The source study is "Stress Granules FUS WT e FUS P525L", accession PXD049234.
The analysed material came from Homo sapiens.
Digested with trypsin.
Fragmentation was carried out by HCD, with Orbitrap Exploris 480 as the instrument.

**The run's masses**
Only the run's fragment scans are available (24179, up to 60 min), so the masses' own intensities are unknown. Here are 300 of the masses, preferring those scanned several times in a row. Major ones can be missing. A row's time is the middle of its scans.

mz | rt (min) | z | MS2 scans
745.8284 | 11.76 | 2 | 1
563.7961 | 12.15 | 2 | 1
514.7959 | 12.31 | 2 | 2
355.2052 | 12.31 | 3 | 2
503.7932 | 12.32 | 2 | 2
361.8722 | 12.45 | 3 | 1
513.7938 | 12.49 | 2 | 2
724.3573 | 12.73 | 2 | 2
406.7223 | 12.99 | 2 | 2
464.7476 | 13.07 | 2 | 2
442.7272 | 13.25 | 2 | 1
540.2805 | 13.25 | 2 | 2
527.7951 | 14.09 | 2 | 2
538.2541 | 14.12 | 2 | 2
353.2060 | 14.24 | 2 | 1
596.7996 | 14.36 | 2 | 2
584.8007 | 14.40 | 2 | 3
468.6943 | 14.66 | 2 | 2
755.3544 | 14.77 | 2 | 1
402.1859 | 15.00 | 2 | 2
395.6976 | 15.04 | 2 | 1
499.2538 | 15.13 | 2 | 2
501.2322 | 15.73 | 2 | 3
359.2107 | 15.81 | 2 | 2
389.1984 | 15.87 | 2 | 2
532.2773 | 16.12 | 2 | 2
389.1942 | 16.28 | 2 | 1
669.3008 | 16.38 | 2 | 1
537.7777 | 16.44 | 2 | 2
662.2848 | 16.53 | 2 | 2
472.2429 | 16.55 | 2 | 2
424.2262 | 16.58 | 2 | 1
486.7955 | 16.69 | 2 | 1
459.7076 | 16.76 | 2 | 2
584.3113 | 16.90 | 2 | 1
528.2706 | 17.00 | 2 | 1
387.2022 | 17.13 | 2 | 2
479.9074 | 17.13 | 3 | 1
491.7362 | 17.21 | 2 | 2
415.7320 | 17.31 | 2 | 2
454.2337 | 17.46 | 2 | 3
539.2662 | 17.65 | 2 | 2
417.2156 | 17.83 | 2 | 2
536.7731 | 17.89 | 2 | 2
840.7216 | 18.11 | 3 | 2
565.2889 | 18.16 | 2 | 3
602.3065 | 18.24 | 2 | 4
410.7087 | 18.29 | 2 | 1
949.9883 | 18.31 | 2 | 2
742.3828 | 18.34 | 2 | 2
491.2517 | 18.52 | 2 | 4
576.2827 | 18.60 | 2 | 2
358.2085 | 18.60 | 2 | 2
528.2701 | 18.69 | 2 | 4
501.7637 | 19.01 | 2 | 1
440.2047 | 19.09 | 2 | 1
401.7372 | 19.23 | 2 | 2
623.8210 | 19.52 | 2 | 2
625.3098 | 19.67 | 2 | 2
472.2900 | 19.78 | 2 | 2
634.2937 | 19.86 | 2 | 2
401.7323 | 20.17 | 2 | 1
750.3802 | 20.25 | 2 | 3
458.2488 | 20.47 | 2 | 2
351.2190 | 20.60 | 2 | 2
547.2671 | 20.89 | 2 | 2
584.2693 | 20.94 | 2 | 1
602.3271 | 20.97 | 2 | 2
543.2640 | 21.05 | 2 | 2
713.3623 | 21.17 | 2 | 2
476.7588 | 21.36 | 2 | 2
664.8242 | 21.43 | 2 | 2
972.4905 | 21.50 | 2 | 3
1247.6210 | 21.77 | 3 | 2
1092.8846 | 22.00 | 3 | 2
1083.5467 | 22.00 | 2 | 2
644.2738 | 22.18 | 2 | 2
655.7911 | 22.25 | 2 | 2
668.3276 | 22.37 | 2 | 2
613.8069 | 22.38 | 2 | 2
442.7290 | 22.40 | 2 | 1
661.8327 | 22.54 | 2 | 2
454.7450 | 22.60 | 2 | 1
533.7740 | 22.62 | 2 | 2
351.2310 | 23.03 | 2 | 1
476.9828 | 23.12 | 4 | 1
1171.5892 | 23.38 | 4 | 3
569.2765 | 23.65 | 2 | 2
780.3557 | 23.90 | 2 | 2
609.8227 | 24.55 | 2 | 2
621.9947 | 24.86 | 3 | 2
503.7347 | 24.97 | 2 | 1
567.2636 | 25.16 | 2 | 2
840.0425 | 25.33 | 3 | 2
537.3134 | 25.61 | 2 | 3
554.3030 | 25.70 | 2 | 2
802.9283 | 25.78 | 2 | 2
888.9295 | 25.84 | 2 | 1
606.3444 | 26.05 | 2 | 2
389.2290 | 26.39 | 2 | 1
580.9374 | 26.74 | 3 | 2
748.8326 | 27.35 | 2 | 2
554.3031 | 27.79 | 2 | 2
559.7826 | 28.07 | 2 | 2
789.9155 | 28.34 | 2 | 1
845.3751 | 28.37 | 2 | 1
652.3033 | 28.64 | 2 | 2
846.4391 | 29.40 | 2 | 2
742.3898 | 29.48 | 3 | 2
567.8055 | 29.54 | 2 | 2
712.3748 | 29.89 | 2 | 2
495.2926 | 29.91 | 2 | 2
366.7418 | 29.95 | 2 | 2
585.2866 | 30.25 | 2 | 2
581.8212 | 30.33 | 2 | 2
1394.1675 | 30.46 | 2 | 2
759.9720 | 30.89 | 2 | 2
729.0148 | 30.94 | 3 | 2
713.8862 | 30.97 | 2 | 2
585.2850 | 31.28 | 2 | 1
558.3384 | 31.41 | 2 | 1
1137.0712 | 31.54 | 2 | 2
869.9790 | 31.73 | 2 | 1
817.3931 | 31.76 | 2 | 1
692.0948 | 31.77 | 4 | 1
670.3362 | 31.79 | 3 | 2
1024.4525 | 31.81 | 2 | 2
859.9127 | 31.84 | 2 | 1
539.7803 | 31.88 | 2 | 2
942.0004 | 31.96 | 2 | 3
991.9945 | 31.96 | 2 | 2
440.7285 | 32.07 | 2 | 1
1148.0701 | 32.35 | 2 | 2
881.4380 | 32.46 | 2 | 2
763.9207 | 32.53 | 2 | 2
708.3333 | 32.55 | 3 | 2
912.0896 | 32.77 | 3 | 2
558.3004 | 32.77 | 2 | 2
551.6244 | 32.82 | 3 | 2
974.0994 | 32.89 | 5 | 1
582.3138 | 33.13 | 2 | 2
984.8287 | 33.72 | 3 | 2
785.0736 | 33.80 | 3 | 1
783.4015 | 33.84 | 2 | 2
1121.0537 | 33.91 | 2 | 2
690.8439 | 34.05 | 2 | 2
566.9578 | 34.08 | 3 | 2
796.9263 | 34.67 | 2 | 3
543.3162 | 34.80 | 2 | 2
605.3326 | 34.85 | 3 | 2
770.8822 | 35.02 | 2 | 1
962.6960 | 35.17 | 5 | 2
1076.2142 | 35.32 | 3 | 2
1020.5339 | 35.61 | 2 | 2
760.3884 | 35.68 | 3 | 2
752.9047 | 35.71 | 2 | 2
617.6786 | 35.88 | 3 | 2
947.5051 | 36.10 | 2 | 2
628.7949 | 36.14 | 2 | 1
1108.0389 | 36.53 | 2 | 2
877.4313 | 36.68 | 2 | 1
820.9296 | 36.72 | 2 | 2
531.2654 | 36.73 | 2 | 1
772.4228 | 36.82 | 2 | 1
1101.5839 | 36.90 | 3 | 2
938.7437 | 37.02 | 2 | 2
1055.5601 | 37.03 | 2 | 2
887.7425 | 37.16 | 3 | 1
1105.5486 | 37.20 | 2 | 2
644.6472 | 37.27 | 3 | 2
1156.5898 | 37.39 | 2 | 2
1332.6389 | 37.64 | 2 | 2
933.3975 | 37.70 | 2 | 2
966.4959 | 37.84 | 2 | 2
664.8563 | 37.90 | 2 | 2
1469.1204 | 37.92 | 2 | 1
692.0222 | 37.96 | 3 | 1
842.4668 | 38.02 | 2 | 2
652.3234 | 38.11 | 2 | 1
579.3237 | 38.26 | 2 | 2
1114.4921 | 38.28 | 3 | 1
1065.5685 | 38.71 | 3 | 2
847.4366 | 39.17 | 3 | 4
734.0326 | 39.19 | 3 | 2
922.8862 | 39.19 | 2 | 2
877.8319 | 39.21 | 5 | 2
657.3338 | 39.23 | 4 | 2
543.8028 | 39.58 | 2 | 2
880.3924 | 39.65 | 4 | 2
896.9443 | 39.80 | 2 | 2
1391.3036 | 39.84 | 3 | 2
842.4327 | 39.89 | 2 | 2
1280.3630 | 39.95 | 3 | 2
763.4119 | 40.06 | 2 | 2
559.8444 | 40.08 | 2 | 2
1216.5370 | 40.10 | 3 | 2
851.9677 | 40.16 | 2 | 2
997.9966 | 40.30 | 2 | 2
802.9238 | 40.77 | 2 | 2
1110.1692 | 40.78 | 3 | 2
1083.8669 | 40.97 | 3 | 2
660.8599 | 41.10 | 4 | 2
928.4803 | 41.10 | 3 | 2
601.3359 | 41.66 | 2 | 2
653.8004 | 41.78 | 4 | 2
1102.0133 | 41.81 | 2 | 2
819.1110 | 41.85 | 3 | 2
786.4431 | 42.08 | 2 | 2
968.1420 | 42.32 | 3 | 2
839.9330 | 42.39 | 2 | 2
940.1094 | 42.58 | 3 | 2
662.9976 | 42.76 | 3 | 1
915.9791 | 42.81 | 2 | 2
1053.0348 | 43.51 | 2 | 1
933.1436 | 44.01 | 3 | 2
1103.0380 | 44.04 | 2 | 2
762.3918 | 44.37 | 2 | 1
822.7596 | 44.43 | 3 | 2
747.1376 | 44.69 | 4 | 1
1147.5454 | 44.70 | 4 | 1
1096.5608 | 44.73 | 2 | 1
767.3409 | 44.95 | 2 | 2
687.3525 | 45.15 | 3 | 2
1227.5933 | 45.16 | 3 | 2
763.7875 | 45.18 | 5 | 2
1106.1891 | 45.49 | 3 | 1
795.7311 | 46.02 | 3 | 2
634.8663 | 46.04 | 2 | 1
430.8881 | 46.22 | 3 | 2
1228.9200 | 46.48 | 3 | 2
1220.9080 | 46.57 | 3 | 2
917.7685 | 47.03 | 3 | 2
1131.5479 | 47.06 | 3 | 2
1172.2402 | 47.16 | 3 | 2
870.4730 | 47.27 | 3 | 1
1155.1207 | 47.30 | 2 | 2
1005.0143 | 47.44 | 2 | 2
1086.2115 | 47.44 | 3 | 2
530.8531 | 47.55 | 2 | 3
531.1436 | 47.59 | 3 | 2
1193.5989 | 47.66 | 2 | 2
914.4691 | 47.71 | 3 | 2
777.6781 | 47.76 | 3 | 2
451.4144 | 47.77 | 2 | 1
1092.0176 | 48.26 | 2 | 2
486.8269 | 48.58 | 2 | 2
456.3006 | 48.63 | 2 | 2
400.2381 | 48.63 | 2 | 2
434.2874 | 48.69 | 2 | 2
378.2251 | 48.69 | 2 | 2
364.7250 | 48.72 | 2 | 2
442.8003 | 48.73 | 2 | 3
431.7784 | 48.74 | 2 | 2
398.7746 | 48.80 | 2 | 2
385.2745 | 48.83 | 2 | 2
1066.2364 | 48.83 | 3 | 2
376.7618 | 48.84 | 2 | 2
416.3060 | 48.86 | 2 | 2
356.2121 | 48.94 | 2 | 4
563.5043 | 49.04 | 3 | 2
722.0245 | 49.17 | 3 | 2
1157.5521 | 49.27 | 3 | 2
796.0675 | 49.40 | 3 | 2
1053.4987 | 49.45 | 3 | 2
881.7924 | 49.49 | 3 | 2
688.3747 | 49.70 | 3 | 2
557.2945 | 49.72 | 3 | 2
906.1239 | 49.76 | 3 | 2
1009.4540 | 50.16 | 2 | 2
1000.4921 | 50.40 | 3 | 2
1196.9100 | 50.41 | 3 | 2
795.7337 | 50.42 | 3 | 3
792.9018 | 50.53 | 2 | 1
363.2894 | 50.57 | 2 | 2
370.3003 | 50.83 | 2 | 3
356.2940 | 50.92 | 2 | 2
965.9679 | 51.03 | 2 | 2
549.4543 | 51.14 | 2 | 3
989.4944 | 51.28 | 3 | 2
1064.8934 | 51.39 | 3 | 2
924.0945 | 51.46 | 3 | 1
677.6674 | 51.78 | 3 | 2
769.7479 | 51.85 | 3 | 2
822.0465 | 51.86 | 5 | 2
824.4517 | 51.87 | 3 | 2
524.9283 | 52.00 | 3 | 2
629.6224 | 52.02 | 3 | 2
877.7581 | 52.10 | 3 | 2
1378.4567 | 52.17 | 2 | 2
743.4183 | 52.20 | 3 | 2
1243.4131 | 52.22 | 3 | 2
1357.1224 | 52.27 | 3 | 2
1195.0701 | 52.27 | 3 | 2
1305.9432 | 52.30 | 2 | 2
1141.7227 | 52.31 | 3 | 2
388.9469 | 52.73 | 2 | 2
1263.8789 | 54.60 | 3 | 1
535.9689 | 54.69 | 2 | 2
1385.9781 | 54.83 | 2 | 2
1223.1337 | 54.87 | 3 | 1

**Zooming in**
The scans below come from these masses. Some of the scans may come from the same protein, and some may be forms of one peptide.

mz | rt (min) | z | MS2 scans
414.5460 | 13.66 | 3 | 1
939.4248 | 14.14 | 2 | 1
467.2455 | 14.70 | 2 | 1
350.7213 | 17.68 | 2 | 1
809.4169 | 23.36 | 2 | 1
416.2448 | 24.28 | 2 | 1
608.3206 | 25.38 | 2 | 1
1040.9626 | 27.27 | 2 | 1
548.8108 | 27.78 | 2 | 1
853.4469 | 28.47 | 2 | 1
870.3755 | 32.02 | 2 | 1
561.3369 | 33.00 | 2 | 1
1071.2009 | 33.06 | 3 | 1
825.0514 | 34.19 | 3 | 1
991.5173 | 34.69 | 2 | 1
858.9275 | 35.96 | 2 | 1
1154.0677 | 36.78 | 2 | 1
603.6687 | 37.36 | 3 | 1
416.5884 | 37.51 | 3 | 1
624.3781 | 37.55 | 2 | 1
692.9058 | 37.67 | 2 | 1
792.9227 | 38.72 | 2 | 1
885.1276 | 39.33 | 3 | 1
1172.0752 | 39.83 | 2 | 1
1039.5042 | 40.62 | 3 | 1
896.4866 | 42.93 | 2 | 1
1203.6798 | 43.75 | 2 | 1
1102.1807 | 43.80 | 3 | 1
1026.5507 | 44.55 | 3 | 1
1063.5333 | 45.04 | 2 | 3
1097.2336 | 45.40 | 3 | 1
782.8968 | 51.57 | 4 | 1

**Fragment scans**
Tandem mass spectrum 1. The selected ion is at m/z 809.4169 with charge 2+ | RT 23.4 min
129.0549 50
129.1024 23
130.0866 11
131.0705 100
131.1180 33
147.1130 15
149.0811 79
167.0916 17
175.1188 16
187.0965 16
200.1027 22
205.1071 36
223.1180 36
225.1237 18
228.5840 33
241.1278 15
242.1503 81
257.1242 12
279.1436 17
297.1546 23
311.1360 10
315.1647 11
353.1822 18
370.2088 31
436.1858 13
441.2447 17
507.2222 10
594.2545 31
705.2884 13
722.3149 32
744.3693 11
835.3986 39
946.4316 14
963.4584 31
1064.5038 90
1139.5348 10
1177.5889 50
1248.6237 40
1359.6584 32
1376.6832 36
Candidate sequences:
1) LQQALTQLQSAC[Carbamidomethyl]EK: 99%
Fragment assignments: 129.1024 y1-H2O; 130.0866 y1-NH3; 147.1130 y1; 200.1027 internal QA; 225.1237 b2-NH3; 242.1503 b2; 257.1242 internal QQ; 353.1822 b3-NH3; 370.2088 b3; 436.1858 y3; 441.2447 b4; 507.2222 y4; 594.2545 y5; 705.2884 y6-NH3; 722.3149 y6; 835.3986 y7; 946.4316 y8-NH3; 963.4584 y8; 1064.5038 y9; 1177.5889 y10; 1248.6237 y11; 1359.6584 y12-NH3; 1376.6832 y12

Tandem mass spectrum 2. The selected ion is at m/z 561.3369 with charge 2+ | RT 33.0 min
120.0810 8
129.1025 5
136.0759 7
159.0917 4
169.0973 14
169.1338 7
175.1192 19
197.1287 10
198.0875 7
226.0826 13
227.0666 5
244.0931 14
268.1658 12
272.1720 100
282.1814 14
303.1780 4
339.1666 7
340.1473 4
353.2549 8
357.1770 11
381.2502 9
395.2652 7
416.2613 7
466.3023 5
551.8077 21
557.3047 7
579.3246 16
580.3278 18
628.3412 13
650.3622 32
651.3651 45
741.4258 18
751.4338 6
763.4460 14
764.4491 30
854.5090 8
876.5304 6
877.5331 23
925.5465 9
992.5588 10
Candidate sequences:
1) VPAILAGLDPR: 99%
Fragment assignments: 169.1338 a2; 175.1192 y1; 197.1287 b2; 268.1658 b3; 272.1720 y2; 282.1814 internal PAI; 353.2549 a4; 381.2502 b4; 395.2652 internal PAIL; 466.3023 internal PAILA; 557.3047 y5; 628.3412 y6; 741.4258 y7; 854.5090 y8; 925.5465 y9
Likely also present: QDLLAYLQR/2 at m/z 560.31, with 244.0931 b2; 303.1780 y2; 357.1770 b3; 416.2613 y3; 579.3246 y4; 650.3622 y5; 763.4460 y6; 876.5304 y7

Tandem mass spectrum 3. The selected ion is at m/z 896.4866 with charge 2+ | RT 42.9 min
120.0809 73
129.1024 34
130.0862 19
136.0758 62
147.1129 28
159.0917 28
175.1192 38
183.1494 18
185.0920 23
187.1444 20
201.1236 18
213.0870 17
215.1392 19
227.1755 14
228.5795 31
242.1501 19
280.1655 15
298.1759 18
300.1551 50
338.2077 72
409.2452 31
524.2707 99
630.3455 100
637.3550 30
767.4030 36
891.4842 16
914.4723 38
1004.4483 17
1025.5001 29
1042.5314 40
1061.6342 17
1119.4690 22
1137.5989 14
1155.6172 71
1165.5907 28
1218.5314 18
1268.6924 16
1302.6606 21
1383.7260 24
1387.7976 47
Candidate sequences:
1) [Gln->pyro-Glu]-QLLADIIQFHPGDTLK: 99%
Fragment assignments: 120.0809 F immonium; 129.1024 y1-H2O; 130.0862 y1-NH3; 147.1129 y1; 187.1444 internal TL-CO; 215.1392 internal TL; 227.1755 internal LL; 242.1501 internal IQ; 300.1551 internal LAD; 338.2077 b3; 409.2452 b4; 524.2707 b5; 630.3455 y6; 637.3550 b6; 767.4030 y7; 914.4723 y8; 1025.5001 y9-NH3; 1042.5314 y9; 1137.5989 y10-H2O; 1155.6172 y10; 1268.6924 y11; 1383.7260 y12

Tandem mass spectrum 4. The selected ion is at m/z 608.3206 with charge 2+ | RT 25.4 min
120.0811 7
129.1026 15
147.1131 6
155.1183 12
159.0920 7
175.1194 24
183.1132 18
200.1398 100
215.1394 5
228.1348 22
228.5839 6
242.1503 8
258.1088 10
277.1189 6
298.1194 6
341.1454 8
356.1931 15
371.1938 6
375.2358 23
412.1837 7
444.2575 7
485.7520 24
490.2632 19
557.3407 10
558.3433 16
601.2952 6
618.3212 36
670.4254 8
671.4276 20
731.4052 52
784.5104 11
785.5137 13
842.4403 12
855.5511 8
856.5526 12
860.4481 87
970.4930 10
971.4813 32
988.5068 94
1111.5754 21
Candidate sequences:
1) NLQELQDSIR: 99%
Fragment assignments: 175.1194 y1; 200.1398 a2; 228.1348 b2; 242.1503 internal LQ; 258.1088 internal QE; 356.1931 b3; 371.1938 internal LQE; 375.2358 y3; 485.7520 y8-H2O++; 490.2632 y4; 601.2952 y5-NH3; 618.3212 y5; 731.4052 y6; 842.4403 y7-H2O; 860.4481 y7; 970.4930 y8-H2O; 971.4813 y8-NH3; 988.5068 y8

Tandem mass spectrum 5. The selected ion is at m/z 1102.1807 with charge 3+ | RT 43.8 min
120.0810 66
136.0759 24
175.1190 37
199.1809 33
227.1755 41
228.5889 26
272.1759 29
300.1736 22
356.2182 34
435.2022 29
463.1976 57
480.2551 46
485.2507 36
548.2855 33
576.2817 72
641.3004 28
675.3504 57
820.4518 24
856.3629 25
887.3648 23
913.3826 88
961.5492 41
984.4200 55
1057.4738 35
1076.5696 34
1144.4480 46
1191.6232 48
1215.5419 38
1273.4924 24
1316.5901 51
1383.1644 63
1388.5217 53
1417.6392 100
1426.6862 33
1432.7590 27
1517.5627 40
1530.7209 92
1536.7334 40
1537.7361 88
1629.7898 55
Candidate sequences:
1) WIGQPPGLNEVLAGLELEDEC[Carbamidomethyl]AGC[Carbamidomethyl]TDGTFR: 90%
Fragment assignments: 120.0810 F immonium; 175.1190 y1; 272.1759 a2; 300.1736 b2; 356.2182 internal LEL; 480.2551 y4; 485.2507 b4; 856.3629 y7; 913.3826 y8; 984.4200 y9; 1144.4480 y10; 1191.6232 b11; 1273.4924 y11; 1388.5217 y12; 1432.7590 b14; 1517.5627 y13

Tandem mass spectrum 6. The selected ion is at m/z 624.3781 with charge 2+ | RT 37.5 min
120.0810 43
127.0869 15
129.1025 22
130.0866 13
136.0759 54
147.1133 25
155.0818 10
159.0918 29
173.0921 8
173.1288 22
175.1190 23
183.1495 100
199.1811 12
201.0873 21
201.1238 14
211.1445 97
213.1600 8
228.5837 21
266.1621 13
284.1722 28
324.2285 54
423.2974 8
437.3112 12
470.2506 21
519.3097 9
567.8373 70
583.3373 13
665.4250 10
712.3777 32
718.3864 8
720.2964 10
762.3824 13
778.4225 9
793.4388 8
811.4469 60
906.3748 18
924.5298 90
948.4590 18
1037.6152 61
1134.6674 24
Candidate sequences:
1) IPLLVELWHK: 99%
Fragment assignments: 129.1025 y1-H2O; 130.0866 y1-NH3; 147.1133 y1; 159.0918 W immonium; 183.1495 a2; 211.1445 b2; 213.1600 internal LV; 266.1621 y2-H2O; 284.1722 y2; 324.2285 b3; 423.2974 internal PLLV; 437.3112 b4; 470.2506 y3; 519.3097 y8++; 567.8373 y9++; 583.3373 y4; 665.4250 b6; 712.3777 y5; 793.4388 y6-H2O; 811.4469 y6; 924.5298 y7; 1037.6152 y8; 1134.6674 y9

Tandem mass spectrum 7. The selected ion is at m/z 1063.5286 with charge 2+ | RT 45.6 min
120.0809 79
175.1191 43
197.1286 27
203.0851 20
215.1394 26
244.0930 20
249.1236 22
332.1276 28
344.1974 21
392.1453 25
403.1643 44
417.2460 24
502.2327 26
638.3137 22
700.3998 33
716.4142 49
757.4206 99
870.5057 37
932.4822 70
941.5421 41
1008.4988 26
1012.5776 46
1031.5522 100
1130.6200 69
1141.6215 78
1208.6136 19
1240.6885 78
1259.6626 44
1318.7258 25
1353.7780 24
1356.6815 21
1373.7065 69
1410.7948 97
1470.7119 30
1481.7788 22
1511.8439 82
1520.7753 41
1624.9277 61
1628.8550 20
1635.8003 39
Candidate sequences:
1) ITFEDFNEVVTDWILER: 99%
Fragment assignments: 120.0809 F immonium; 175.1191 y1; 197.1286 b2-H2O; 215.1394 b2; 244.0930 internal NE; 249.1236 internal TF; 344.1974 b3-H2O; 392.1453 internal FED; 403.1643 internal TDW; 417.2460 y3; 502.2327 internal VTDW; 716.4142 y5; 932.4822 y7; 1031.5522 y8; 1130.6200 y9; 1259.6626 y10; 1356.6815 y11-NH3; 1373.7065 y11; 1520.7753 y12; 1635.8003 y13

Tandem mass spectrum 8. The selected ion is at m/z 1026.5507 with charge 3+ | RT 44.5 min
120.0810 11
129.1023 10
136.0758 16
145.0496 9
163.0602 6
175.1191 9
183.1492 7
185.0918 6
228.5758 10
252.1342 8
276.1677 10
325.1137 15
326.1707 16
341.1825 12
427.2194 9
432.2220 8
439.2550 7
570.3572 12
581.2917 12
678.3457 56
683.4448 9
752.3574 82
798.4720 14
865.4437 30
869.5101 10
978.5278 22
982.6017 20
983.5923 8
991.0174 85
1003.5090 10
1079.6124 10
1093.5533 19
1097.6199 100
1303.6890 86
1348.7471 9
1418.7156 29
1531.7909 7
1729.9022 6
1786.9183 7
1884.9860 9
Candidate sequences:
1) KLAASVLDALDPPGPTLDPLDLLPYSETR: 99%
Fragment assignments: 136.0758 Y immonium; 175.1191 y1; 252.1342 internal PPG; 276.1677 y2; 326.1707 internal LDP; 427.2194 internal PTLD; 439.2550 internal LDPL; 570.3572 b6; 581.2917 internal PGPTLD; 683.4448 b7; 752.3574 y6; 798.4720 b8; 865.4437 y7; 869.5101 b9; 978.5278 y8; 982.6017 b10; 991.0174 y18++; 1079.6124 b11-H2O; 1093.5533 y9; 1097.6199 b11; 1303.6890 y11; 1348.7471 b14; 1418.7156 y12; 1531.7909 y13; 1729.9022 y15; 1786.9183 y16

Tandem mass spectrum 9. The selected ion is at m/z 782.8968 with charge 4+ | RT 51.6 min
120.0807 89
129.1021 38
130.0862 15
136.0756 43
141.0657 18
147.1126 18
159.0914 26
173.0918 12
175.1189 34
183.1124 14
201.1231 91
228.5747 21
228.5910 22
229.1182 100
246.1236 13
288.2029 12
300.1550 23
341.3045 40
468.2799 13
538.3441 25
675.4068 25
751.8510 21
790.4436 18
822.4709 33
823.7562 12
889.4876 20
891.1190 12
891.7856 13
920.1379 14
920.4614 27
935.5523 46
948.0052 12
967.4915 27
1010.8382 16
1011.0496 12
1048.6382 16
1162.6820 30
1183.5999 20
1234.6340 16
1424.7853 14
Candidate sequences:
1) VEAASGFTSEEKDPEEFLNILFHHILR: 99%
Fragment assignments: 120.0807 F immonium; 175.1189 y1; 201.1231 a2; 229.1182 b2; 288.2029 y2; 300.1550 b3; 468.2799 y7++; 538.3441 y4; 675.4068 y5; 822.4709 y6; 889.4876 y14++; 891.1190 y22+++; 920.1379 y23+++; 935.5523 y7; 967.4915 y25+++; 1011.0496 y16++; 1048.6382 y8; 1162.6820 y9; 1183.5999 y19++

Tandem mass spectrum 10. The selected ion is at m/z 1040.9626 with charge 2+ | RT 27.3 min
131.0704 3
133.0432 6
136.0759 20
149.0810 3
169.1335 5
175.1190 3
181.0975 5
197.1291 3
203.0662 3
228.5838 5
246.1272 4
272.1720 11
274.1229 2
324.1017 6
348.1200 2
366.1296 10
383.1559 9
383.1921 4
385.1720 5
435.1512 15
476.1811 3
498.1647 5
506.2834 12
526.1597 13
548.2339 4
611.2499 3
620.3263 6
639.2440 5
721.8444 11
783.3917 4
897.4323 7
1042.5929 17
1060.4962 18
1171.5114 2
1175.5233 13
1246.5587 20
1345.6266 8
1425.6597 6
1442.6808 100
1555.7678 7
Candidate sequences:
1) SDYC[Carbamidomethyl]LPVADYNYNPHPR: 99%
Fragment assignments: 133.0432 C(cam) immonium; 136.0759 Y immonium; 169.1335 internal PV-CO; 175.1190 y1; 197.1291 internal PV; 203.0662 b2; 246.1272 internal C[Carbamidomethyl]L-CO; 272.1720 y2; 274.1229 internal C[Carbamidomethyl]L; 324.1017 internal YC[Carbamidomethyl]; 348.1200 b3-H2O; 366.1296 b3; 383.1921 internal PVAD; 498.1647 a4; 506.2834 y4; 526.1597 b4; 611.2499 a5; 620.3263 y5; 639.2440 b5; 721.8444 y12++; 783.3917 y6; 897.4323 y7; 1060.4962 y8; 1175.5233 y9; 1246.5587 y10; 1345.6266 y11; 1425.6597 y12-NH3; 1442.6808 y12; 1555.7678 y13

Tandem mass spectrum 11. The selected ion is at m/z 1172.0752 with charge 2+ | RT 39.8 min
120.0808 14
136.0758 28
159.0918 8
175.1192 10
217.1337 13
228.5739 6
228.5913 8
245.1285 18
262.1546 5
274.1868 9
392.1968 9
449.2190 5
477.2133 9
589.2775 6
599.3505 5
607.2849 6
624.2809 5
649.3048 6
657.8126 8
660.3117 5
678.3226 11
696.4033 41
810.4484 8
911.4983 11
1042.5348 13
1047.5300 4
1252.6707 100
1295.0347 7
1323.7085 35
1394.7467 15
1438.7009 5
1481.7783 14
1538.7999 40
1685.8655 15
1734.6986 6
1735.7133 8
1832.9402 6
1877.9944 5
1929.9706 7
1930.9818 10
Candidate sequences:
1) YSYPFFGSAAPIMTNPPVEVR: 99%
Fragment assignments: 120.0808 F immonium; 136.0758 Y immonium; 175.1192 y1; 217.1337 internal PF-CO; 245.1285 internal PF; 274.1868 y2; 392.1968 internal PFF; 449.2190 internal PFFG; 599.3505 y5; 607.2849 internal PFFGSA; 696.4033 y6; 810.4484 y7; 911.4983 y8; 1042.5348 y9; 1252.6707 y11; 1323.7085 y12; 1394.7467 y13; 1481.7783 y14; 1538.7999 y15; 1685.8655 y16; 1832.9402 y17

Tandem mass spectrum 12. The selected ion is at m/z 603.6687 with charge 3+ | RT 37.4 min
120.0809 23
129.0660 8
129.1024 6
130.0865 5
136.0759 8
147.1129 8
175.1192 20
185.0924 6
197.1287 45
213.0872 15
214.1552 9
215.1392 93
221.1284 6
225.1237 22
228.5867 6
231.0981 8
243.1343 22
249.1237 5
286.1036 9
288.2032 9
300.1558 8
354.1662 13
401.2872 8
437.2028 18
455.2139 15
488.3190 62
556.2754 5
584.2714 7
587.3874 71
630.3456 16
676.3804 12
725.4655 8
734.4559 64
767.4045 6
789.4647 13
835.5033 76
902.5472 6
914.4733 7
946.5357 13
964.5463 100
Relative to scan 3, this peptide measures about 17.03 Da heavier. Shared peaks include that scan's y1, y6, y7 and y8.
Candidate sequences:
1) QLLADIIQFHPGDTLK: 90%
Fragment assignments: 120.0809 F immonium; 129.1024 y1-H2O; 130.0865 y1-NH3; 147.1129 y1; 214.1552 a2; 225.1237 b2-NH3; 630.3456 y6; 767.4045 y7; 914.4733 y8
Likely also present: EIETFVSLLR/2 at m/z 603.84, with 175.1192 y1; 243.1343 b2; 288.2032 y2; 401.2872 y3; 488.3190 y4; 587.3874 y5; 734.4559 y6; 835.5033 y7; 964.5463 y8

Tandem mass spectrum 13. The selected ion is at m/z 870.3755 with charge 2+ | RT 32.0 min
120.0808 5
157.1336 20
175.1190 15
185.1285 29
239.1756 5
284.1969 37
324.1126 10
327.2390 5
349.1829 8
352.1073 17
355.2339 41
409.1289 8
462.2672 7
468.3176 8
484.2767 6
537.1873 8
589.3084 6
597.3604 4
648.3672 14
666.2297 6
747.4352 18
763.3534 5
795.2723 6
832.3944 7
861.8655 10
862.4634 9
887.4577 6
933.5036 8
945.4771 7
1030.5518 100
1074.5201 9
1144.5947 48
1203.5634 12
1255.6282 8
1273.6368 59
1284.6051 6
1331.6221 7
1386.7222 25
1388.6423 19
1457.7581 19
Candidate sequences:
1) C[Pyro-carbamidomethyl]AHGQEELNEWLDR: 75%
Fragment assignments: 175.1190 y1; 324.1126 a3; 352.1073 b3; 409.1289 b4; 537.1873 b5; 589.3084 y4; 666.2297 b6; 763.3534 y12++; 795.2723 b7; 832.3944 y6; 861.8655 prec-NH3++; 945.4771 y7; 1074.5201 y8; 1203.5634 y9; 1331.6221 y10; 1388.6423 y11

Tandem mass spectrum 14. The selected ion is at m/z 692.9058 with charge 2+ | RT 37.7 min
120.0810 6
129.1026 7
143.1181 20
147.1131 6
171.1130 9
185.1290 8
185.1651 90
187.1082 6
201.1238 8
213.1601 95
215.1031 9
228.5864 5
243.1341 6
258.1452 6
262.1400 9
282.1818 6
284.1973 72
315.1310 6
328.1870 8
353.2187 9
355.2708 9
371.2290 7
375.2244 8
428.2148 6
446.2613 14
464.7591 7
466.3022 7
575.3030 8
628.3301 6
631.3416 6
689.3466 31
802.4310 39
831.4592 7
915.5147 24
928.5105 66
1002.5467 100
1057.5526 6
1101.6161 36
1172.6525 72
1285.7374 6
Candidate sequences:
1) VLAVSLINEALDK: 99%
Fragment assignments: 129.1026 y1-H2O; 143.1181 internal AV-CO; 147.1131 y1; 171.1130 internal AV; 185.1290 internal LA; 185.1651 a2; 187.1082 internal VS; 201.1238 internal SL; 213.1601 b2; 258.1452 internal AVS; 262.1400 y2; 284.1973 b3; 315.1310 internal NEA; 371.2290 internal LAVS; 375.2244 y3; 428.2148 internal INEA; 446.2613 y4; 575.3030 y5; 689.3466 y6; 802.4310 y7; 915.5147 y8; 1002.5467 y9; 1101.6161 y10; 1172.6525 y11; 1285.7374 y12

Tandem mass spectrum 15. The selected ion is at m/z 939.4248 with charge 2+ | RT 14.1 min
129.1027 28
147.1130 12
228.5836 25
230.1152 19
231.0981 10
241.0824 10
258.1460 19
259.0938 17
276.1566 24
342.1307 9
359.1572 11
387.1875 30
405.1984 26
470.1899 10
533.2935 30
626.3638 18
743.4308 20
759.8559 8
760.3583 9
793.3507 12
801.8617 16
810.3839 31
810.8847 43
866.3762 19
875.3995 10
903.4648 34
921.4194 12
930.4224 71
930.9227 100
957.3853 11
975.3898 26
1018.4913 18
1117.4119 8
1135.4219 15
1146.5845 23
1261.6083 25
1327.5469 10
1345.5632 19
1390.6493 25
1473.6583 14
Candidate sequences:
1) EETQEDKDC[Carbamidomethyl]PIKEEK: 99%
Fragment assignments: 129.1027 y1-H2O; 147.1130 y1; 230.1152 internal TQ; 231.0981 a2; 241.0824 b2-H2O; 258.1460 y2-H2O; 259.0938 b2; 276.1566 y2; 342.1307 b3-H2O; 359.1572 internal ETQ; 387.1875 y3-H2O; 405.1984 y3; 470.1899 b4-H2O; 533.2935 y4; 743.4308 y6; 759.8559 y12++; 760.3583 y12++ iso1; 793.3507 b13-NH3++; 801.8617 b13++; 810.3839 y13++; 810.8847 y13++ iso1; 866.3762 b14++; 903.4648 y7; 930.4224 prec-H2O++; 930.9227 prec-NH3++; 957.3853 b8-H2O; 975.3898 b8; 1018.4913 y8; 1117.4119 b9-H2O; 1135.4219 b9; 1146.5845 y9; 1261.6083 y10; 1327.5469 b11-H2O; 1345.5632 b11; 1390.6493 y11; 1473.6583 b12

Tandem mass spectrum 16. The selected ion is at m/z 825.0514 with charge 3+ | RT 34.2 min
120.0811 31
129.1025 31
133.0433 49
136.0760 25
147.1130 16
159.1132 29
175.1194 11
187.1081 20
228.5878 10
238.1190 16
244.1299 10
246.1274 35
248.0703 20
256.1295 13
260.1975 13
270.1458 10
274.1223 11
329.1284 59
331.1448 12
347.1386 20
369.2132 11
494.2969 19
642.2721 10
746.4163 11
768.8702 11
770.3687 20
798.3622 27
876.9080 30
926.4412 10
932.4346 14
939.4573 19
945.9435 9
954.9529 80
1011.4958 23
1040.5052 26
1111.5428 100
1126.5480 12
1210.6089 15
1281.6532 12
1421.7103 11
Candidate sequences: none found

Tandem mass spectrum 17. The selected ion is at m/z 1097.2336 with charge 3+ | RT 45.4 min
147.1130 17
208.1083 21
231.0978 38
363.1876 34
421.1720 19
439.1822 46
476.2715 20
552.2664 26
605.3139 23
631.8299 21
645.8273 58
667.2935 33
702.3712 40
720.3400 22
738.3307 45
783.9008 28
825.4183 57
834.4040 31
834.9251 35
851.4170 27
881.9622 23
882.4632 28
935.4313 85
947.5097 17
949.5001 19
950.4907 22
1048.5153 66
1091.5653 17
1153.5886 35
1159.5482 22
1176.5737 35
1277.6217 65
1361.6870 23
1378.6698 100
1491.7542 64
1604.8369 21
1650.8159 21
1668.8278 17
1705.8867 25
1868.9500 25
Candidate sequences:
1) QPTELDALVFGHLYTILTTQLTNDELSEK: 99%
Fragment assignments: 147.1130 y1; 208.1083 b2-H2O; 231.0978 internal TE; 363.1876 y3; 439.1822 b4-NH3; 476.2715 y4; 552.2664 b5-NH3; 605.3139 y5; 645.8273 b12-H2O++; 667.2935 b6-NH3; 702.3712 b13-H2O++; 720.3400 y6; 738.3307 b7-NH3; 783.9008 b14-H2O++; 834.9251 b15-NH3++; 851.4170 b8-NH3; 935.4313 y8; 947.5097 b17-H2O++; 949.5001 b9-H2O; 950.4907 b9-NH3; 1048.5153 y9; 1091.5653 prec-NH3+++; 1153.5886 b11-H2O; 1159.5482 y10-NH3; 1176.5737 y10; 1277.6217 y11; 1378.6698 y12; 1491.7542 y13; 1604.8369 y14; 1668.8278 b15-NH3; 1705.8867 y15; 1868.9500 y16

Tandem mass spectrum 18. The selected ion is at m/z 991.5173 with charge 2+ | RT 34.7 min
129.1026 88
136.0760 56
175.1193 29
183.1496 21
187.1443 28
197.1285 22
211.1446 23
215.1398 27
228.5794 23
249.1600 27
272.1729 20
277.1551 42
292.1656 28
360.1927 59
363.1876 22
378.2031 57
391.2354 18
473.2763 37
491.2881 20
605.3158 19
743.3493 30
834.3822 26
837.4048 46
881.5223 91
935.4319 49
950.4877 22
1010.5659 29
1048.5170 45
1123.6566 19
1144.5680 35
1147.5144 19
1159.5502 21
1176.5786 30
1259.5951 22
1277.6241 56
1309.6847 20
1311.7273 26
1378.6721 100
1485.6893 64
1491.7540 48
Relative to scan 17, the neutral mass is about 1307.66 Da lighter. Recurring here: that scan's y3, y5, y8, y9, y10, y11, y12 and y13.
Candidate sequences:
1) LYTILTTQLTNDELSEK: 99%
Fragment assignments: 129.1026 y1-H2O; 136.0760 Y immonium; 187.1443 internal TI-CO; 197.1285 internal TI-H2O; 215.1398 internal TI; 249.1600 a2; 277.1551 b2; 360.1927 b3-H2O; 363.1876 y3; 378.2031 b3; 473.2763 b4-H2O; 491.2881 b4; 605.3158 y5; 834.3822 y7; 935.4319 y8; 1048.5170 y9; 1159.5502 y10-NH3; 1176.5786 y10; 1277.6241 y11; 1378.6721 y12; 1491.7540 y13

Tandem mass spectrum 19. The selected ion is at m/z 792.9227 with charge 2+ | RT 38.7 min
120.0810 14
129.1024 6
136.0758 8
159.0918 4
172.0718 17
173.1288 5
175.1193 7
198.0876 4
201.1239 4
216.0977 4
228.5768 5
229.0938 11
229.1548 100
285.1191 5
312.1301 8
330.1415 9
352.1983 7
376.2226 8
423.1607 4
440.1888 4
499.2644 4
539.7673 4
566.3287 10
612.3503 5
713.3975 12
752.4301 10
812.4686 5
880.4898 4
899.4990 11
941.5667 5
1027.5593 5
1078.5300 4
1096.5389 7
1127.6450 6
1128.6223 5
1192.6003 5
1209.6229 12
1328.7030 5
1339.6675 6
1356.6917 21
Candidate sequences:
1) NGGTQSVTLTHLFPL: 99%
Fragment assignments: 120.0810 F immonium; 172.0718 b2; 173.1288 internal VT-CO; 198.0876 internal QS-H2O; 201.1239 internal VT; 216.0977 internal QS; 229.0938 b3; 229.1548 y2; 312.1301 b4-H2O; 330.1415 b4; 352.1983 internal LTH; 376.2226 y3; 440.1888 b5-H2O; 499.2644 internal THLF; 539.7673 b11-H2O++; 1078.5300 b11-H2O; 1096.5389 b11; 1127.6450 y10; 1192.6003 b12-NH3; 1209.6229 b12; 1328.7030 a13; 1339.6675 b13-NH3; 1356.6917 b13

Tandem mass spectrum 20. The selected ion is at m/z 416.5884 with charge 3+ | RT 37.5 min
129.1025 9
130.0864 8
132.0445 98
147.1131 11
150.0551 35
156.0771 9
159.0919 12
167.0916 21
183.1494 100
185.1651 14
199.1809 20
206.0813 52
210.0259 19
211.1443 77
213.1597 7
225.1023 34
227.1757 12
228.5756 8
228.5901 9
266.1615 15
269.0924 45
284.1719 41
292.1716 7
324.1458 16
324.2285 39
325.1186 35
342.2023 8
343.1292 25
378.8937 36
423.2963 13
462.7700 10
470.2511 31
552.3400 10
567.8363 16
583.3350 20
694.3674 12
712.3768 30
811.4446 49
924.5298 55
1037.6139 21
Same neutral mass as scan 6, at another charge and at about the same time. Recurring here: scan 6's y2, y3, y4, y5, y6, y7, y8 and y9++.
Candidate sequences:
1) IPLLVELWHK: 99%
Fragment assignments: 129.1025 y1-H2O; 130.0864 y1-NH3; 147.1131 y1; 159.0919 W immonium; 183.1494 a2; 185.1651 internal LV-CO; 199.1809 internal LL-CO; 211.1443 b2; 213.1597 internal LV; 227.1757 internal LL; 266.1615 y2-H2O; 284.1719 y2; 292.1716 y4++; 324.1458 internal WH; 324.2285 b3; 342.2023 internal LVE; 378.8937 y9+++; 423.2963 internal PLLV; 462.7700 y7++; 470.2511 y3; 552.3400 internal PLLVE; 567.8363 y9++; 583.3350 y4; 694.3674 y5-H2O; 712.3768 y5; 811.4446 y6; 924.5298 y7; 1037.6139 y8

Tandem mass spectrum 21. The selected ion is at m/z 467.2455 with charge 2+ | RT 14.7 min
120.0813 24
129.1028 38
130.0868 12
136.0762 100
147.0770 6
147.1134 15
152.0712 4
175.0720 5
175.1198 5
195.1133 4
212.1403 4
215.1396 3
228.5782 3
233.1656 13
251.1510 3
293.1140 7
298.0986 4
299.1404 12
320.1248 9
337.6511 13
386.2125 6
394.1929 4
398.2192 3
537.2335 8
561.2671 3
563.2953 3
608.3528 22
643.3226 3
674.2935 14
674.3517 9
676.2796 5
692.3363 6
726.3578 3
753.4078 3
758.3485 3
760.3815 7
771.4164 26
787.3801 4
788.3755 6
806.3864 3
Candidate sequences:
1) QEERMLK: 60%
Fragment assignments: 129.1028 y1-H2O; 130.0868 y1-NH3; 147.1134 y1; 337.6511 b5++; 394.1929 b6++; 674.2935 b5; 787.3801 b6

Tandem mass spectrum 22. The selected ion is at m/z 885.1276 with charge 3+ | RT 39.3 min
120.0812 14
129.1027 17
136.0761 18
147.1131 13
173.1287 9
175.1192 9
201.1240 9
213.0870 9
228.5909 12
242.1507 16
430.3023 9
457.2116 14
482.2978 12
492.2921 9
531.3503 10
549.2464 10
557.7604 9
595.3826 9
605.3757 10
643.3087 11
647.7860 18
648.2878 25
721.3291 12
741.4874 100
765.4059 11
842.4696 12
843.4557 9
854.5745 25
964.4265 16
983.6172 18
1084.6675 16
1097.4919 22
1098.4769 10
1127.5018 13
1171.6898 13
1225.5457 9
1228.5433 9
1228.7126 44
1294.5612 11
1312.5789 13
Candidate sequences:
1) LQIHLC[Carbamidomethyl]C[Carbamidomethyl]GDQSLGSTEIPLTGLLK: 99%
Fragment assignments: 129.1027 y1-H2O; 147.1131 y1; 173.1287 internal SL-CO; 201.1240 internal SL; 242.1507 b2; 430.3023 y4; 482.2978 internal PLTGL; 492.2921 b4; 531.3503 y5; 549.2464 b9++; 595.3826 internal PLTGLL; 605.3757 b5; 647.7860 b11-H2O++; 648.2878 b11-NH3++; 741.4874 y7; 765.4059 b6; 854.5745 y8; 983.6172 y9; 1084.6675 y10; 1097.4919 b9; 1171.6898 y11; 1225.5457 b10; 1228.7126 y12; 1294.5612 b11-H2O; 1312.5789 b11

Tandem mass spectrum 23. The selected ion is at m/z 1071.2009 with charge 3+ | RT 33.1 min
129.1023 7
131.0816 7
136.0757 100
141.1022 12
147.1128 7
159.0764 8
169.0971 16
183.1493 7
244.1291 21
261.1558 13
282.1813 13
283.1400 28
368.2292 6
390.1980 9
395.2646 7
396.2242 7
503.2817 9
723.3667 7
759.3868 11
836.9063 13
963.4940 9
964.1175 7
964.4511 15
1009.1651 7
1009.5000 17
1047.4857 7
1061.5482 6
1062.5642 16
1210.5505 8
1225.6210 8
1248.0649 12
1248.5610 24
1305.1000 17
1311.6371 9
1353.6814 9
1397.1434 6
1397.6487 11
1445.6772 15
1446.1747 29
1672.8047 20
Candidate sequences:
1) SVPPPISTSPWVYQPTYSYSSKPTDGLEK: 60%
Fragment assignments: 129.1023 y1-H2O; 136.0757 Y immonium; 147.1128 y1; 169.0971 b2-H2O; 759.3868 y7; 836.9063 y15++; 1009.1651 y27+++; 1009.5000 y27+++ iso1; 1061.5482 y10; 1311.6371 y12; 1672.8047 y15

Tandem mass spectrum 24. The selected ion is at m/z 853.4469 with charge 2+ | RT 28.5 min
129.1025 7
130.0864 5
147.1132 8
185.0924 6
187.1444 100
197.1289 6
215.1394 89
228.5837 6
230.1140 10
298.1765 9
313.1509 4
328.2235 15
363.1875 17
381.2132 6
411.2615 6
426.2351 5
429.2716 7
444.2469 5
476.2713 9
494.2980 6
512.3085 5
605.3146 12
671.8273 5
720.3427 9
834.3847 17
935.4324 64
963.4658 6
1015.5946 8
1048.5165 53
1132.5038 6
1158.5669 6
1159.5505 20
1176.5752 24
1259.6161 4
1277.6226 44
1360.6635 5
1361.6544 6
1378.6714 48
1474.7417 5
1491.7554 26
Compared with scan 18, the neutral mass is about 276.14 Da lighter. The peaks in common include scan 18's y5, y7, y8, y9, y10, y11, y12 and y13.
Candidate sequences:
1) TILTTQLTNDELSEK: 99%
Fragment assignments: 129.1025 y1-H2O; 130.0864 y1-NH3; 147.1132 y1; 187.1444 a2; 197.1289 b2-H2O; 215.1394 b2; 230.1140 internal TQ; 328.2235 b3; 363.1875 y3; 411.2615 b4-H2O; 429.2716 b4; 444.2469 internal LTTQ; 476.2713 y4; 512.3085 b5-H2O; 605.3146 y5; 720.3427 y6; 834.3847 y7; 935.4324 y8; 1048.5165 y9; 1158.5669 y10-H2O; 1159.5505 y10-NH3; 1176.5752 y10; 1259.6161 y11-H2O; 1277.6226 y11; 1360.6635 y12-H2O; 1361.6544 y12-NH3; 1378.6714 y12; 1474.7417 y13-NH3; 1491.7554 y13

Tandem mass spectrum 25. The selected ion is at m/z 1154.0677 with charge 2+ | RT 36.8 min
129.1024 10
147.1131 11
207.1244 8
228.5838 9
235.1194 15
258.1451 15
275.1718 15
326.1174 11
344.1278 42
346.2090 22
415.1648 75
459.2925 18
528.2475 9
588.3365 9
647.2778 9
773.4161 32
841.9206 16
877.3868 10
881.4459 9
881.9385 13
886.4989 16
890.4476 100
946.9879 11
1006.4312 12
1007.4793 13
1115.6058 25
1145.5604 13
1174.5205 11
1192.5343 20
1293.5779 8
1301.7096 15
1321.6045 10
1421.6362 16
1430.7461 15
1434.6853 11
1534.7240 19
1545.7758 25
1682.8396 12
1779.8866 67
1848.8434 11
Candidate sequences:
1) C[Pyro-carbamidomethyl]SLALPHDESVTQLGQELAQK: 70%
Fragment assignments: 129.1024 y1-H2O; 147.1131 y1; 207.1244 internal PH-CO; 235.1194 internal PH; 258.1451 y2-NH3; 275.1718 y2; 326.1174 b3-H2O; 344.1278 b3; 346.2090 y3; 415.1648 b4; 459.2925 y4; 528.2475 b5; 588.3365 y5; 773.4161 y7; 841.9206 y15++; 877.3868 b8; 881.4459 y16-H2O++; 881.9385 y16-NH3++; 886.4989 y8; 890.4476 y16++; 946.9879 y17++; 1006.4312 b9; 1115.6058 y10; 1145.5604 prec-NH3++; 1174.5205 b11-H2O; 1192.5343 b11; 1293.5779 b12; 1301.7096 y12; 1421.6362 b13; 1430.7461 y13; 1534.7240 b14; 1545.7758 y14; 1682.8396 y15; 1779.8866 y16; 1848.8434 b17

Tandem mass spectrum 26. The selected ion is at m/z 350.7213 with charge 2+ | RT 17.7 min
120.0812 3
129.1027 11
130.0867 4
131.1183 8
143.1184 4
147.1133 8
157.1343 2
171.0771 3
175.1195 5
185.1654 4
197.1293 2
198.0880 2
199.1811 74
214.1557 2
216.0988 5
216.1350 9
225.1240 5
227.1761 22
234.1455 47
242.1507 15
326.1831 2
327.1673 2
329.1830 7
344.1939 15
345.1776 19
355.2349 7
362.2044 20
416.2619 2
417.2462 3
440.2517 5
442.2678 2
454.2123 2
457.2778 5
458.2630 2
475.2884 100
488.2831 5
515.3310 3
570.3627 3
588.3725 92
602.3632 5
Candidate sequences:
1) VAAVNVK: 40%
Fragment assignments: 129.1027 y1-H2O; 130.0867 y1-NH3; 143.1184 a2; 147.1133 y1; 214.1557 a3; 242.1507 b3; 442.2678 y4-NH3

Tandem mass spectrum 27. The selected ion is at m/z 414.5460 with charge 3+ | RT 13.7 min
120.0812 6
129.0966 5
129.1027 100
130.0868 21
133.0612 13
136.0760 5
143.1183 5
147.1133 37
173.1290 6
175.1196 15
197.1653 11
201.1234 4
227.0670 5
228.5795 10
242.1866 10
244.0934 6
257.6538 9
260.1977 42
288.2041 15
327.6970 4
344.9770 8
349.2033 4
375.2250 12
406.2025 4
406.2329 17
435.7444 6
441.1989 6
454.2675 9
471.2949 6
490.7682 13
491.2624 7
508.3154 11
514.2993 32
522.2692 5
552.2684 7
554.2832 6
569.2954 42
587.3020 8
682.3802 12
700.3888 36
Candidate sequences:
1) DQQNNKPEIR: 99%
Fragment assignments: 175.1196 y1; 227.0670 b2-NH3; 244.0934 b2; 257.6538 y4++; 288.2041 y2; 435.7444 y7++; 490.7682 y8-H2O++; 491.2624 y8-NH3++; 514.2993 y4

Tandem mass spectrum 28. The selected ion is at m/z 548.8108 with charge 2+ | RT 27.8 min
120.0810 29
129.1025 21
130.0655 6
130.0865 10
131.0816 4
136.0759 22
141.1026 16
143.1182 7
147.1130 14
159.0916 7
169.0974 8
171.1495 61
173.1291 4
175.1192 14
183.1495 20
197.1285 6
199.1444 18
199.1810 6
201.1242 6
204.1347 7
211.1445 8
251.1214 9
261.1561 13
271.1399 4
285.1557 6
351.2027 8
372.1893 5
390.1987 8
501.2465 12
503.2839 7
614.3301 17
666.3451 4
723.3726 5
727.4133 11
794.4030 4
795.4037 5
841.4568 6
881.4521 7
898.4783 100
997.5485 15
Candidate sequences:
1) VVGNLLYYR: 99%
Fragment assignments: 136.0759 Y immonium; 171.1495 a2; 175.1192 y1; 199.1444 b2; 271.1399 internal VGN; 285.1557 internal GNL; 501.2465 y3; 614.3301 y4; 727.4133 y5; 841.4568 y6; 881.4521 y7-NH3; 898.4783 y7; 997.5485 y8

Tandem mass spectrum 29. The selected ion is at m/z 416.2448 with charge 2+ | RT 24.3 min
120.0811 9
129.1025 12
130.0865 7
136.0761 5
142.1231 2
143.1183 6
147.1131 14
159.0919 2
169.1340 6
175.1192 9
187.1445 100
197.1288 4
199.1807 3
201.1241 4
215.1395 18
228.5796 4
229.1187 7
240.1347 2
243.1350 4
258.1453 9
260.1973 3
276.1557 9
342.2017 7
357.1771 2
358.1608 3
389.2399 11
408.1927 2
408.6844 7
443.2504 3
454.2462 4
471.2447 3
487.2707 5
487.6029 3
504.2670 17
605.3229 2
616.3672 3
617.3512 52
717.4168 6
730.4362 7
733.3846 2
Candidate sequences:
1) TLIDLEK: 98%
Fragment assignments: 129.1025 y1-H2O; 130.0865 y1-NH3; 147.1131 y1; 187.1445 a2; 197.1288 b2-H2O; 201.1241 internal ID-CO; 215.1395 b2; 229.1187 internal ID; 243.1350 internal LE; 258.1453 y2-H2O; 276.1557 y2; 342.2017 internal LID; 358.1608 internal DLE; 389.2399 y3; 443.2504 b4; 471.2447 internal IDLE; 504.2670 y4; 617.3512 y5; 730.4362 y6

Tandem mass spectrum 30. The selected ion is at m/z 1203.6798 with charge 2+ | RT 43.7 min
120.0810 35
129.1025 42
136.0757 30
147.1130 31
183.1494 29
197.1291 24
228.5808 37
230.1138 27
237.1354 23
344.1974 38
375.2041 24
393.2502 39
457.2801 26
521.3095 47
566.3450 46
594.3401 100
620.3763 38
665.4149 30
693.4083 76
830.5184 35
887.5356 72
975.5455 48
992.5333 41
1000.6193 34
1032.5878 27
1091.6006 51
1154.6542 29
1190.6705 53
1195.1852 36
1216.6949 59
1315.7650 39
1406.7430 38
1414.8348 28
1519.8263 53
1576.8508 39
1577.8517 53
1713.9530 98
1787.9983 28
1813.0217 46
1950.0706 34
Candidate sequences:
1) VPFIHVGNQVVSELGPIVQFVK: 99%
Fragment assignments: 120.0810 F immonium; 129.1025 y1-H2O; 147.1130 y1; 197.1291 b2; 237.1354 internal HV; 344.1974 b3; 375.2041 internal VQF; 393.2502 y3; 457.2801 b4; 521.3095 y4; 566.3450 a5; 594.3401 b5; 620.3763 y5; 665.4149 a6; 693.4083 b6; 830.5184 y7; 887.5356 y8; 975.5455 y18++; 992.5333 b9; 1000.6193 y9; 1091.6006 b10; 1190.6705 b11; 1216.6949 y11; 1315.7650 y12; 1406.7430 b13; 1414.8348 y13; 1519.8263 b14; 1576.8508 b15; 1577.8517 b15 iso1; 1713.9530 y16; 1813.0217 y17; 1950.0706 y18

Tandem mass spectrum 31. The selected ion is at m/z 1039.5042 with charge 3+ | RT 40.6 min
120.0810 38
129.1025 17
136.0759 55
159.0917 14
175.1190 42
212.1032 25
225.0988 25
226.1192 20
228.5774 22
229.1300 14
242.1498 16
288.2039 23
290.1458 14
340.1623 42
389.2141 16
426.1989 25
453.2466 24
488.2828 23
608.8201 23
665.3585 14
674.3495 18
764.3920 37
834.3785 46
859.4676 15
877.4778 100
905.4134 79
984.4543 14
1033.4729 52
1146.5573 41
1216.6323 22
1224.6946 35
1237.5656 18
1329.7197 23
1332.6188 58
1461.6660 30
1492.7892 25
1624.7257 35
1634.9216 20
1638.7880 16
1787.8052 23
Candidate sequences:
1) SHPTILDIPNQLYYEGELQAC[Carbamidomethyl]ADVVDR: 99%
Fragment assignments: 136.0759 Y immonium; 175.1190 y1; 212.1032 b4++; 225.0988 b2; 242.1498 internal QL; 290.1458 y2; 340.1623 internal PNQ; 389.2141 y3; 453.2466 internal IPNQ; 488.2828 y4; 608.8201 b11++; 665.3585 b12++; 674.3495 y6; 764.3920 b7; 834.3785 y7; 859.4676 b8-H2O; 877.4778 b8; 905.4134 y8; 1033.4729 y9; 1146.5573 y10; 1216.6323 b11; 1329.7197 b12; 1332.6188 y12; 1461.6660 y13; 1492.7892 b13; 1624.7257 y14; 1787.8052 y15

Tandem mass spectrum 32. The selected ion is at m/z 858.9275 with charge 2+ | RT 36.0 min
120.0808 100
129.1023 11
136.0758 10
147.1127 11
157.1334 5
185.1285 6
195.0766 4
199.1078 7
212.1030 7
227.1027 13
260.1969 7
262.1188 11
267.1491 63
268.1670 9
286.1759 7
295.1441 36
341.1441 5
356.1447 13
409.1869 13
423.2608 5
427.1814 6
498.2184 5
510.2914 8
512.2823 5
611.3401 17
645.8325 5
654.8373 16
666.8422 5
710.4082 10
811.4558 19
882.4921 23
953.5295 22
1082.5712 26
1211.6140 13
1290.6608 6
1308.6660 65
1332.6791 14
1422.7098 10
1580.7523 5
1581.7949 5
Candidate sequences:
1) FFNPEEAATVTSYLK: 99%
Fragment assignments: 120.0808 F immonium; 129.1023 y1-H2O; 136.0758 Y immonium; 147.1127 y1; 199.1078 internal PE-CO; 212.1030 internal NP; 227.1027 internal PE; 260.1969 y2; 262.1188 internal FN; 267.1491 a2; 295.1441 b2; 341.1441 internal NPE; 356.1447 internal PEE; 409.1869 b3; 423.2608 y3; 427.1814 internal PEEA; 498.2184 internal PEEAA; 510.2914 y4; 611.3401 y5; 645.8325 y12-H2O++; 654.8373 y12++; 710.4082 y6; 811.4558 y7; 882.4921 y8; 953.5295 y9; 1082.5712 y10; 1211.6140 y11; 1290.6608 y12-H2O; 1308.6660 y12; 1422.7098 y13

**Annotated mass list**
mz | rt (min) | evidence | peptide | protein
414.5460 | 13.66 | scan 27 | DQQNNKPEIR | CEP120
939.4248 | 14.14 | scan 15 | EETQEDKDC[Carbamidomethyl]PIKEEK | PTPN1
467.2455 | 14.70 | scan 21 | QEERMLK (uncertain) | -
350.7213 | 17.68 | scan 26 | VAAVNVK (only a guess) | -
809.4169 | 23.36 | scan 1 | LQQALTQLQSAC[Carbamidomethyl]EK | AMOTL1
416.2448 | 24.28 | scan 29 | TLIDLEK | CEP120 (or a close relative)
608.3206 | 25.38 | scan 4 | NLQELQDSIR | CEP120
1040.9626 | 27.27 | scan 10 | SDYC[Carbamidomethyl]LPVADYNYNPHPR | SYNPO2
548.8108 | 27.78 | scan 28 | VVGNLLYYR | IQGAP3
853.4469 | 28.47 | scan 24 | TILTTQLTNDELSEK | MTX2
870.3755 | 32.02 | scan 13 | C[Pyro-carbamidomethyl]AHGQEELNEWLDR (uncertain) | ZC3H7B, if the peptide is right
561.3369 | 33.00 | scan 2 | VPAILAGLDPR | CEP120
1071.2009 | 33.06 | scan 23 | SVPPPISTSPWVYQPTYSYSSKPTDGLEK (uncertain) | SYNPO2, if the peptide is right
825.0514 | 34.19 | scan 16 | unlabelled | -
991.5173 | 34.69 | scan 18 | LYTILTTQLTNDELSEK | MTX2
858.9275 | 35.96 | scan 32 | FFNPEEAATVTSYLK | MOV10
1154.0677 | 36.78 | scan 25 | C[Pyro-carbamidomethyl]SLALPHDESVTQLGQELAQK (uncertain) | ZC3H7B, if the peptide is right
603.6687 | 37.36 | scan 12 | QLLADIIQFHPGDTLK | IQGAP3
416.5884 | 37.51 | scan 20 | IPLLVELWHK | CEP120
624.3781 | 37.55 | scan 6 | IPLLVELWHK | CEP120
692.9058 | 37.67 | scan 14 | VLAVSLINEALDK | IQGAP3
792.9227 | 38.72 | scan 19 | NGGTQSVTLTHLFPL | MOV10
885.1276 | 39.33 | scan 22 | LQIHLC[Carbamidomethyl]C[Carbamidomethyl]GDQSLGSTEIPLTGLLK | CEP120
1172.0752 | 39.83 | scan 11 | YSYPFFGSAAPIMTNPPVEVR | CEP120
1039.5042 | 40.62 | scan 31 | SHPTILDIPNQLYYEGELQAC[Carbamidomethyl]ADVVDR | MOV10
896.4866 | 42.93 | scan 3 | [Gln->pyro-Glu]-QLLADIIQFHPGDTLK | IQGAP3
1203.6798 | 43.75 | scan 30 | VPFIHVGNQVVSELGPIVQFVK | MTX2
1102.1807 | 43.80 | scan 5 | WIGQPPGLNEVLAGLELEDEC[Carbamidomethyl]AGC[Carbamidomethyl]TDGTFR | CYLD
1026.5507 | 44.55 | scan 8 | KLAASVLDALDPPGPTLDPLDLLPYSETR | ZC3H7B
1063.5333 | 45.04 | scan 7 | ITFEDFNEVVTDWILER | CETN3
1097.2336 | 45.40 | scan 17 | QPTELDALVFGHLYTILTTQLTNDELSEK | MTX2
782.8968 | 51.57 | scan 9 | VEAASGFTSEEKDPEEFLNILFHHILR | CYLD

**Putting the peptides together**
- Scans 2, 4, 6, 11, 20, 22, 27 and 29: 7 peptides of Centrosomal protein of 120 kDa (CEP120, Q8N960). These scans cover residues 155-165, 269-292, 478-498, 528-537, 715-721, 747-756 and 806-815 of its 986 residues. 1 of the peptides could also come from a close relative.
- Scans 3, 12, 14 and 28: 3 peptides of Ras GTPase-activating-like protein IQGAP3 (IQGAP3, Q86VI3). These scans cover residues 525-537, 1170-1178 and 1371-1386 of its 1631 residues.
- Scans 5 and 9: 2 peptides of Ubiquitin carboxyl-terminal hydrolase CYLD (CYLD, Q9NQC7). These scans cover residues 490-519 and 669-695 of its 956 residues.
- Scans 17, 18, 24 and 30: 4 peptides of Metaxin-2 (MTX2, O75431). These scans cover residues 72-93 and 207-235 of its 263 residues.
- Scans 19, 31 and 32: 3 peptides of Helicase MOV-10 (MOV10, Q9HCE1). These scans cover residues 157-171, 734-760 and 794-808 of its 1003 residues.